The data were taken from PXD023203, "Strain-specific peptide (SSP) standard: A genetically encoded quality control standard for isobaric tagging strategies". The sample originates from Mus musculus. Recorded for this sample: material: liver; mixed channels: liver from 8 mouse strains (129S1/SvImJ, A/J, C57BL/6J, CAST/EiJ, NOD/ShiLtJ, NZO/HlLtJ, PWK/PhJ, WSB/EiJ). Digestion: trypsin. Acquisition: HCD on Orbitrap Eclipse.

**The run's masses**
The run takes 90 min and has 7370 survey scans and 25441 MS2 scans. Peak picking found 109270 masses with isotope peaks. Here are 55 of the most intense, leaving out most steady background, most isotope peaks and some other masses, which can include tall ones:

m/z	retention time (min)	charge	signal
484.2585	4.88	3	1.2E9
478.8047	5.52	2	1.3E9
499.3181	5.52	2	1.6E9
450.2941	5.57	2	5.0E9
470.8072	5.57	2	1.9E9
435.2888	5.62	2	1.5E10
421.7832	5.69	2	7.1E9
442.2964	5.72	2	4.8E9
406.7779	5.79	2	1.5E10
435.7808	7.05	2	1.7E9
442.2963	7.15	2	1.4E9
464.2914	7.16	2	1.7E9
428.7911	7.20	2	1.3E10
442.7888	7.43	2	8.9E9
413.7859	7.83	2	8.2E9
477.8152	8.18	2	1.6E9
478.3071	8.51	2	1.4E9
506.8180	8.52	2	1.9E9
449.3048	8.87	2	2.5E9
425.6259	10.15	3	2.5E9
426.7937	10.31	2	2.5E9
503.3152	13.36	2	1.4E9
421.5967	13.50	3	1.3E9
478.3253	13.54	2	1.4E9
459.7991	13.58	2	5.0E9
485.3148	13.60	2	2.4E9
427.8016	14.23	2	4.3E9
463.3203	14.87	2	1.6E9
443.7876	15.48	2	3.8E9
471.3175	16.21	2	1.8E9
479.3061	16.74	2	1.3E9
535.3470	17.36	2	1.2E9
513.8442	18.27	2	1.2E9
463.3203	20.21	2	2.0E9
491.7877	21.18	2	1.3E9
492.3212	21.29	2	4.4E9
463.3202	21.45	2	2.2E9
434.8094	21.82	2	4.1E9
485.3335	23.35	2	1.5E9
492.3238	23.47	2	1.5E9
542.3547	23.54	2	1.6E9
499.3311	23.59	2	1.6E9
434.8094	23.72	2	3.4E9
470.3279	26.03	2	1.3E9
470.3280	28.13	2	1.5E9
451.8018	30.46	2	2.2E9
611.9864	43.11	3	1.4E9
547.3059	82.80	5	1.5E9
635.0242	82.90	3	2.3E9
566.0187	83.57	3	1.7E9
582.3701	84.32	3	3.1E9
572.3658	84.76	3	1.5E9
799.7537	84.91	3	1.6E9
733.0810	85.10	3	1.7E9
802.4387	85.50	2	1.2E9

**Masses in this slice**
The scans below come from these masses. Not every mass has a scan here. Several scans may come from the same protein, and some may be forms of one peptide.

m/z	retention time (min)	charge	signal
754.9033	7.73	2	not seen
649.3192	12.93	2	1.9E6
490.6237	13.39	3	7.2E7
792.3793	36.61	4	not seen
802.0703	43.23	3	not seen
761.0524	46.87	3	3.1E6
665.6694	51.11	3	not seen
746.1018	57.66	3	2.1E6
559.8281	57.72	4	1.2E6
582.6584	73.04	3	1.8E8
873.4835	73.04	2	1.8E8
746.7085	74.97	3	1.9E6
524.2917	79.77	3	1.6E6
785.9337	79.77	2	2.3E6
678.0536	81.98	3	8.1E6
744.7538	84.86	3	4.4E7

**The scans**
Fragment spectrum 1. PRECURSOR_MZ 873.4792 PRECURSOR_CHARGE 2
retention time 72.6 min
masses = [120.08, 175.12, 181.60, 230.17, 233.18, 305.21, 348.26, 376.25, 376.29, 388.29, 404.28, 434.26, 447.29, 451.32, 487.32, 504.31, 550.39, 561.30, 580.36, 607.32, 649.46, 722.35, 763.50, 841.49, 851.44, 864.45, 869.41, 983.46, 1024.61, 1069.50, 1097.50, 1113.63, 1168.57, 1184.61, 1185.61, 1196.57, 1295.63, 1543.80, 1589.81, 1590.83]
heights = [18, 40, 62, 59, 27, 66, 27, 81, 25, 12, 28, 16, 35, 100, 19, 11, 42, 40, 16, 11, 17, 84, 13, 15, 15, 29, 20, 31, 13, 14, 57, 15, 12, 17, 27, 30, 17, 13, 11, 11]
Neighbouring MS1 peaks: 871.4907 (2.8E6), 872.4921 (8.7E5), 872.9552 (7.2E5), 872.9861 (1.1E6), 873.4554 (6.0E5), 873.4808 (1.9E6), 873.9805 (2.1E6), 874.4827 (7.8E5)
Peak assignments: 120.08 -> immonium F, 305.21 -> tag ion, 348.26 -> a1, 376.25 -> b1, 447.29 -> b2, 451.32 -> y1, 504.31 -> b3, 550.39 -> y2, 607.32 -> b4, 649.46 -> y3, 722.35 -> b5, 763.50 -> y4, 869.41 -> b6, 983.46 -> b7, 1024.61 -> y6, 1069.50 -> a8, 1097.50 -> b8, 1168.57 -> a9, 1196.57 -> b9, 1295.63 -> b10
Rank 1: (tmtpro)-AAGCDFNNVVK(tmtpro)
ID confidence: 99%
Runners-up: nothing close

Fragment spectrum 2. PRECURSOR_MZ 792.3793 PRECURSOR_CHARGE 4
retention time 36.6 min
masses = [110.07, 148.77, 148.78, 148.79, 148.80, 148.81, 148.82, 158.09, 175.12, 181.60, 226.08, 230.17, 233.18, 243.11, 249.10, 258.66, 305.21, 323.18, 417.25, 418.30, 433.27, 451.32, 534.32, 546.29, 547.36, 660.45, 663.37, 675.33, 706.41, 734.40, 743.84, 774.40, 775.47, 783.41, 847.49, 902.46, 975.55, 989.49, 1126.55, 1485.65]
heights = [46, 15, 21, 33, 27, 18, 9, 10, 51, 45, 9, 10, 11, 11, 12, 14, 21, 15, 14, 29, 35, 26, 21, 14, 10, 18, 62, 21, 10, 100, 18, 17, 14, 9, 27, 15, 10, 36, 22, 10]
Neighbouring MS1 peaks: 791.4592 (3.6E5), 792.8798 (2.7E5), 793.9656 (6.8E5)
Peak assignments: 110.07 -> immonium H, 158.09 -> y1-NH3, 175.12 -> y1, 243.11 -> int QN, 305.21 -> tag ion, 417.25 -> y3, 433.27 -> b1, 534.32 -> b2, 546.29 -> y4, 663.37 -> b3, 675.33 -> y5, 706.41 -> a4, 734.40 -> b4, 774.40 -> y6, 847.49 -> b5, 902.46 -> y7, 975.55 -> b6, 989.49 -> y8, 1126.55 -> y9, 1485.65 -> y12
Rank 1: (tmtpro)-QTEALQNQAQHQEDDHSQVEELER
ID confidence: 99%
Runners-up: nothing close

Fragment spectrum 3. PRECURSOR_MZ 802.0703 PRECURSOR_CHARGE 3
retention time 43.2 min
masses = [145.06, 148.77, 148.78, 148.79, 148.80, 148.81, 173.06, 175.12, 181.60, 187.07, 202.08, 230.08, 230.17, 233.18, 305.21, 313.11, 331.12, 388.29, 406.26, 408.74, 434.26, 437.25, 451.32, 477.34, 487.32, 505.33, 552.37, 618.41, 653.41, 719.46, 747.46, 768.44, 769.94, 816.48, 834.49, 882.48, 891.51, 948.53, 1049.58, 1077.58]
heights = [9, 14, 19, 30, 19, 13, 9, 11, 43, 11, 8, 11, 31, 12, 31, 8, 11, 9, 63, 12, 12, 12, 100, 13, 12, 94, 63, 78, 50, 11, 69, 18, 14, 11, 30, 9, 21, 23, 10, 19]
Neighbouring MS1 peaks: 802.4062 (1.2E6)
Peak assignments: 145.06 -> int SG, 173.06 -> int GD, 187.07 -> int GE, 202.08 -> int SGG, 230.08 -> int DN, 305.21 -> tag ion, 313.11 -> int NDT-H2O, 331.12 -> int NDT, 406.26 -> b1, 451.32 -> y1, 477.34 -> a2, 487.32 -> b2-H2O, 505.33 -> b2, 552.37 -> y2, 618.41 -> b3, 653.41 -> y3, 719.46 -> a4, 747.46 -> b4, 768.44 -> y4, 816.48 -> b5-H2O, 834.49 -> b5, 882.48 -> y5, 891.51 -> b6, 948.53 -> b7, 1049.58 -> a8, 1077.58 -> b8
Rank 1: (tmtpro)-TVLESGGETGDGDNDTTK(tmtpro)
ID confidence: 99%
Runners-up: nothing close

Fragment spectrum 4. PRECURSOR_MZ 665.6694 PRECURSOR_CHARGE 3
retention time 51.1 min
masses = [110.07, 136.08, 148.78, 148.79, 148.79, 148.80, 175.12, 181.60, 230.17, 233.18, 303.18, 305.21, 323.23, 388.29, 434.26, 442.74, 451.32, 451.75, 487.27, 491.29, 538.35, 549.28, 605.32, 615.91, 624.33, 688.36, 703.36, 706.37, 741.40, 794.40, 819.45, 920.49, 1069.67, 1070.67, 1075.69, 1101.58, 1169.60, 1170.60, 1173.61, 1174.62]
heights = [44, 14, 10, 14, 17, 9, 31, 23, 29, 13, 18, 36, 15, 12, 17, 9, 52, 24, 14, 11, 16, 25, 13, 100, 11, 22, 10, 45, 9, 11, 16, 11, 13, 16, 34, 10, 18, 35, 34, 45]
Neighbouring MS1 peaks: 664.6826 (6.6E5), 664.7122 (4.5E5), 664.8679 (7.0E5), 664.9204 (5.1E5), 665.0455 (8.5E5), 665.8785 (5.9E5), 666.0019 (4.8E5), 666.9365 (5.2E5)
Peak assignments: 305.21 -> tag ion, 434.26 -> b1, 605.32 -> b3, 688.36 -> b4-H2O, 706.37 -> b4, 819.45 -> b5, 920.49 -> b6
Rank 1: (tmtpro)-ENGTITAANASTLNDGAA
ID confidence: 90%
Runners-up: nothing close

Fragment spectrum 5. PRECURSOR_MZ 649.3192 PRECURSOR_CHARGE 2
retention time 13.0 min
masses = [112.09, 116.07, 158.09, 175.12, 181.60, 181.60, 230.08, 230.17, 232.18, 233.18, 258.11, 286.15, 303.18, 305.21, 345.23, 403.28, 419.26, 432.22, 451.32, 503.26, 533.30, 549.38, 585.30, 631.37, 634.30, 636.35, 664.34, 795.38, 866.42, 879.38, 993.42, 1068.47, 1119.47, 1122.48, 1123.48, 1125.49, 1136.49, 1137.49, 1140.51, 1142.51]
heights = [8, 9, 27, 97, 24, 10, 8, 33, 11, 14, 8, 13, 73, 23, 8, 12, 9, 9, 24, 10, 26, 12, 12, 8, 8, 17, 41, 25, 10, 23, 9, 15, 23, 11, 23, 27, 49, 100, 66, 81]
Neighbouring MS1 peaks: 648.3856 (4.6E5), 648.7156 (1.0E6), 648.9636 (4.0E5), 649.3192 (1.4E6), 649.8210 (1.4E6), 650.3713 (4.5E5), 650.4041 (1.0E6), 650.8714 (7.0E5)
Peak assignments: 112.09 -> immonium R-NH3, 158.09 -> y1-NH3, 175.12 -> y1, 258.11 -> int AEG, 286.15 -> y3-NH3, 303.18 -> y3, 305.21 -> tag ion, 419.26 -> b1, 432.22 -> y4, 503.26 -> y5, 533.30 -> b3, 634.30 -> y6, 636.35 -> a4, 664.34 -> b4, 795.38 -> b5, 866.42 -> b6, 879.38 -> y9
Rank 1: (tmtpro)-NGGMMAEGAR
ID confidence: 99%
Runners-up: nothing close

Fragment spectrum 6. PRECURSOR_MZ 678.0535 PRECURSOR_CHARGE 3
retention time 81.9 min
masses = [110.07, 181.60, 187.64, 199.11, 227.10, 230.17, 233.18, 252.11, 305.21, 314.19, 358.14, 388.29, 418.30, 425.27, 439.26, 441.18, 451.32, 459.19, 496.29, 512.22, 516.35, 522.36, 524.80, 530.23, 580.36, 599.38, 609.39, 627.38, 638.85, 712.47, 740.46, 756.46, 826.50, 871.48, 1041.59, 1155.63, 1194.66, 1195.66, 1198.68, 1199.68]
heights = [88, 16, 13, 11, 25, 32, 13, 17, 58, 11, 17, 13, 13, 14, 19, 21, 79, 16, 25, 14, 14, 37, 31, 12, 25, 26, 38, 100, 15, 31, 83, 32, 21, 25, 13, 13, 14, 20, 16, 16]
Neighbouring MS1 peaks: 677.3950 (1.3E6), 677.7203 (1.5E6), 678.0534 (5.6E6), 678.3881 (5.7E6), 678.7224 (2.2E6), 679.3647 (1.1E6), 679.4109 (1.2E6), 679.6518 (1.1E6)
Peak assignments: 110.07 -> immonium H, 252.11 -> int HN, 305.21 -> tag ion, 439.26 -> b5^2+, 451.32 -> y1, 496.29 -> b6^2+, 522.36 -> y2, 524.80 -> b7^2+, 599.38 -> a3, 609.39 -> y3, 627.38 -> b3, 638.85 -> b9^2+, 712.47 -> a4, 740.46 -> b4, 756.46 -> y4, 871.48 -> y5, 1041.59 -> y7, 1155.63 -> y8
Rank 1: (tmtpro)-PPQLHNGLDFSAK(tmtpro)
ID confidence: 99%
Runners-up: nothing close

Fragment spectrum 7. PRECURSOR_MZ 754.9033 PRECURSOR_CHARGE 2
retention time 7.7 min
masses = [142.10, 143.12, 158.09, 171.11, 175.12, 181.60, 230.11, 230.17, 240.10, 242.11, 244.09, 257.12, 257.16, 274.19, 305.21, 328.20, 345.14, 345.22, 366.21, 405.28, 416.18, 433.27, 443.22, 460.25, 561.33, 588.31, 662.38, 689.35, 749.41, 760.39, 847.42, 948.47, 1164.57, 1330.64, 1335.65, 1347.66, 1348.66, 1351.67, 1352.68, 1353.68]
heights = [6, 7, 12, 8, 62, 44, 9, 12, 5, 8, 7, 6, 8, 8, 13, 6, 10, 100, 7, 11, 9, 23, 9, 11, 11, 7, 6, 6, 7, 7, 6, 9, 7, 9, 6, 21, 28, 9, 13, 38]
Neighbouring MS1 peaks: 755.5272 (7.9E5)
Peak assignments: 143.12 -> int AV-CO, 158.09 -> y1-NH3, 171.11 -> int AV, 175.12 -> y1, 230.11 -> int QT, 244.09 -> int QD, 257.16 -> y2-NH3, 274.19 -> y2, 305.21 -> tag ion, 328.20 -> y3-NH3, 345.14 -> int TQD, 345.22 -> y3, 405.28 -> a1, 416.18 -> int ATQD, 433.27 -> b1, 443.22 -> y4-NH3, 460.25 -> y4, 561.33 -> b2, 588.31 -> y5, 662.38 -> b3, 689.35 -> y6, 749.41 -> b4, 760.39 -> y7, 847.42 -> y8, 948.47 -> y9, 1164.57 -> b8
Rank 1: (tmtpro)-QQTSATQDAVR
ID confidence: 99%
Runners-up: nothing close

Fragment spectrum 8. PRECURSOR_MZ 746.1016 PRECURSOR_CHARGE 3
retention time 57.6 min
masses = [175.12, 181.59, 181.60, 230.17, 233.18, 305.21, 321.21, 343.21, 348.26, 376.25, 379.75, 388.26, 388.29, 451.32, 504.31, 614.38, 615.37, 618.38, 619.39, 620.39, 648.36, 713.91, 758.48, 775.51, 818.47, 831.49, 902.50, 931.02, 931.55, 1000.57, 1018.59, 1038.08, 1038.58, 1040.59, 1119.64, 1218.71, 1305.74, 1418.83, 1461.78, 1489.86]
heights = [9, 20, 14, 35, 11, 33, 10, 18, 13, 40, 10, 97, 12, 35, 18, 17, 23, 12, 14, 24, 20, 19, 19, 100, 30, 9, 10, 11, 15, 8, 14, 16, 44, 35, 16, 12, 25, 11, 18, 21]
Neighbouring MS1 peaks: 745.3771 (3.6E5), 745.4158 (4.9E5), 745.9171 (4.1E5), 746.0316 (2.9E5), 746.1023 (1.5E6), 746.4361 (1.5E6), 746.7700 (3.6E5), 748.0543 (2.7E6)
Peak assignments: 305.21 -> tag ion, 348.26 -> a1, 376.25 -> b1, 379.75 -> y4-NH3^2+, 388.26 -> y4^2+, 451.32 -> y1, 504.31 -> b2, 648.36 -> b4, 758.48 -> y4-NH3, 775.51 -> y4, 818.47 -> b6, 931.02 -> y15^2+, 931.55 -> b7, 1000.57 -> b8-H2O, 1018.59 -> b8, 1119.64 -> y7, 1218.71 -> b10, 1305.74 -> y9, 1418.83 -> y10, 1461.78 -> b12, 1489.86 -> y11
Rank 1: (tmtpro)-AQGSVALSVTQDPARK(tmtpro)
ID confidence: 99%
Runners-up: nothing close

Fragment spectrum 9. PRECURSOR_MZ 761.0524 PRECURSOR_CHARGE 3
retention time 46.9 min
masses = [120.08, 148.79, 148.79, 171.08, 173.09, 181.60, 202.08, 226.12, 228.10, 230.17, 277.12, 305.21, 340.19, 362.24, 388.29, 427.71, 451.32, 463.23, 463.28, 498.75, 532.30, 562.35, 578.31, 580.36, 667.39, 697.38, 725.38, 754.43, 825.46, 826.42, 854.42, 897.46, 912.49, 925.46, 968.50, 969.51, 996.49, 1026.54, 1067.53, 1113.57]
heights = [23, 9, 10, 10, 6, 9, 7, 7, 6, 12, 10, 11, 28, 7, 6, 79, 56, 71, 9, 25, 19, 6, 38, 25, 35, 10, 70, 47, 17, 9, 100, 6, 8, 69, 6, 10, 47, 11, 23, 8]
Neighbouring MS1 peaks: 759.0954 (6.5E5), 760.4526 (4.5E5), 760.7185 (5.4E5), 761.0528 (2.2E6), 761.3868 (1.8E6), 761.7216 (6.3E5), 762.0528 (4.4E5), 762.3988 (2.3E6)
Peak assignments: 120.08 -> immonium F, 173.09 -> int AT, 202.08 -> int SGG, 277.12 -> int FE, 305.21 -> tag ion, 362.24 -> b1, 451.32 -> y1, 463.28 -> b2, 562.35 -> y2-H2O, 578.31 -> b3, 580.36 -> y2, 667.39 -> y3, 697.38 -> a4, 725.38 -> b4, 754.43 -> y4, 825.46 -> y5, 826.42 -> a5, 854.42 -> b5, 897.46 -> a6, 912.49 -> y6, 925.46 -> b6, 968.50 -> a7, 969.51 -> y7, 996.49 -> b7, 1026.54 -> y8, 1067.53 -> b8, 1113.57 -> y9
Rank 1: (tmtpro)-GTS(fo)FEAAATSGGSASSEK(tmtpro)
ID confidence: 80%
Runners-up: (tmtpro)-GT(fo)SFEAAATSGGSASSEK(tmtpro) (prob. 10%)
Localization is not certain.

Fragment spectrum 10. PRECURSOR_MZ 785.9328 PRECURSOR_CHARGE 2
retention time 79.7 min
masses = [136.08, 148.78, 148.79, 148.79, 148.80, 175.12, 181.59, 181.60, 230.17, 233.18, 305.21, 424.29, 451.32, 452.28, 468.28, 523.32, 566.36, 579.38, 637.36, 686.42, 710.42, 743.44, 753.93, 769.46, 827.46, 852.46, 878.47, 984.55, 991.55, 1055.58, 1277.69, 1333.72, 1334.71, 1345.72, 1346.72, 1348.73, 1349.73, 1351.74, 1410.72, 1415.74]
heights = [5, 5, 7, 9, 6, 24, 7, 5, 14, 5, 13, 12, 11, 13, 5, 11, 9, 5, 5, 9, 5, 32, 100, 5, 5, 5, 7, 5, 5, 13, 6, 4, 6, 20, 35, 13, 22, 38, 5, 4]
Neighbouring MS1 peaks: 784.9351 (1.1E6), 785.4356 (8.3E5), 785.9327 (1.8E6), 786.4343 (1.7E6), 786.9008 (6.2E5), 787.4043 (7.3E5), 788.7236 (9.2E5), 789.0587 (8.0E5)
Peak assignments: 175.12 -> y1, 305.21 -> tag ion, 424.29 -> a1, 452.28 -> b1, 523.32 -> b2, 637.36 -> b3, 686.42 -> y6, 753.93 -> precursor-CH4SO^2+, 769.46 -> y7-CH4SO, 878.47 -> b6-CH4SO, 984.55 -> y9-CH4SO, 991.55 -> b7-CH4SO, 1055.58 -> y10-CH4SO
Rank 1: (tmtpro)-FANTM(ox)GLVIER
ID confidence: 99%
Runners-up: nothing close

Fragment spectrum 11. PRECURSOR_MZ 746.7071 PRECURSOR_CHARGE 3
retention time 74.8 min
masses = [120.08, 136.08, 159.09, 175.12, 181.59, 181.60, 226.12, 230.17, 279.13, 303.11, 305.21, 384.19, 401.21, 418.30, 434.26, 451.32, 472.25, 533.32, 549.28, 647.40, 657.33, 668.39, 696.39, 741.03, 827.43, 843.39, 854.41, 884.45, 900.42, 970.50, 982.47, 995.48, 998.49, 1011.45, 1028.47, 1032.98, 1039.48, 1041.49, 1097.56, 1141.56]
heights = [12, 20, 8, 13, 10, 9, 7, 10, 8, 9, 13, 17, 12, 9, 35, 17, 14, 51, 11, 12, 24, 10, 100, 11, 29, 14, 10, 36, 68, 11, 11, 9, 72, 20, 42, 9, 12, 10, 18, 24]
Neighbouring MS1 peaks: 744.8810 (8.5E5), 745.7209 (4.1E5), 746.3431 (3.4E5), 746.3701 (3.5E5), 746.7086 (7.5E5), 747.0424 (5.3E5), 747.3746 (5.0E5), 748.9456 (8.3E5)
Peak assignments: 136.08 -> immonium Y, 175.12 -> y1, 303.11 -> int MGN, 305.21 -> tag ion, 384.19 -> y3-NH3, 401.21 -> y3, 434.26 -> b1, 472.25 -> y4, 533.32 -> b2, 657.33 -> y6, 668.39 -> a3, 696.39 -> b3, 741.03 -> precursor-NH3^3+, 827.43 -> b4, 843.39 -> y8, 884.45 -> b5, 900.42 -> y9, 970.50 -> a6, 998.49 -> b6, 1011.45 -> y10-NH3, 1028.47 -> y10, 1097.56 -> b7, 1141.56 -> y11
Rank 1: (tmtpro)-EVYMGNVIQGGEGQAPT(fo)R
ID confidence: 90%
Runners-up: nothing close

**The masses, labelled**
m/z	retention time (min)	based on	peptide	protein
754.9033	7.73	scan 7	(tmtpro)-QQTSATQDAVR	Man2b1
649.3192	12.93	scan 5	(tmtpro)-NGGMMAEGAR	Taco1
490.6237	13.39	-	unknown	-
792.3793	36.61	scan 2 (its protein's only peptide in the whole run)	(tmtpro)-QTEALQNQAQHQEDDHSQVEELER	Pdxdc1 (rests on one peptide)
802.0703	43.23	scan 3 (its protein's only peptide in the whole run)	(tmtpro)-TVLESGGETGDGDNDTTK(tmtpro)	Dkc1 (rests on one peptide)
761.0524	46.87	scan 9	(tmtpro)-GTS(fo)FEAAATSGGSASSEK(tmtpro) (site uncertain)	Etfa
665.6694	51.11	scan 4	(tmtpro)-ENGTITAANASTLNDGAA	Acat1
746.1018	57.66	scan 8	(tmtpro)-AQGSVALSVTQDPARK(tmtpro)	Haao
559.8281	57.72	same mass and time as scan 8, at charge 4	(tmtpro)-AQGSVALSVTQDPARK(tmtpro)	Haao
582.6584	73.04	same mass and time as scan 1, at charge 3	(tmtpro)-AAGCDFNNVVK(tmtpro)	Rida
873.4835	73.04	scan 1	(tmtpro)-AAGCDFNNVVK(tmtpro)	Rida
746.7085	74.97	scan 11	(tmtpro)-EVYMGNVIQGGEGQAPT(fo)R	Acat1
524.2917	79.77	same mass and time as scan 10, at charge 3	(tmtpro)-FANTM(ox)GLVIER	Haao
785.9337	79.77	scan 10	(tmtpro)-FANTM(ox)GLVIER	Haao
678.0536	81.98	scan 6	(tmtpro)-PPQLHNGLDFSAK(tmtpro)	Pck1
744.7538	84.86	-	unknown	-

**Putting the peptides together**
- Scans 4 and 11: 2 peptides of Acetyl-CoA acetyltransferase, mitochondrial (Acat1, Q8QZT1). These scans cover residues 85-102 and 271-288 of its 424 residues.
- Scans 8 and 10: 2 peptides of 3-hydroxyanthranilate 3,4-dioxygenase (Haao, Q78JT3). These scans cover residues 96-106 and 267-282 of its 286 residues.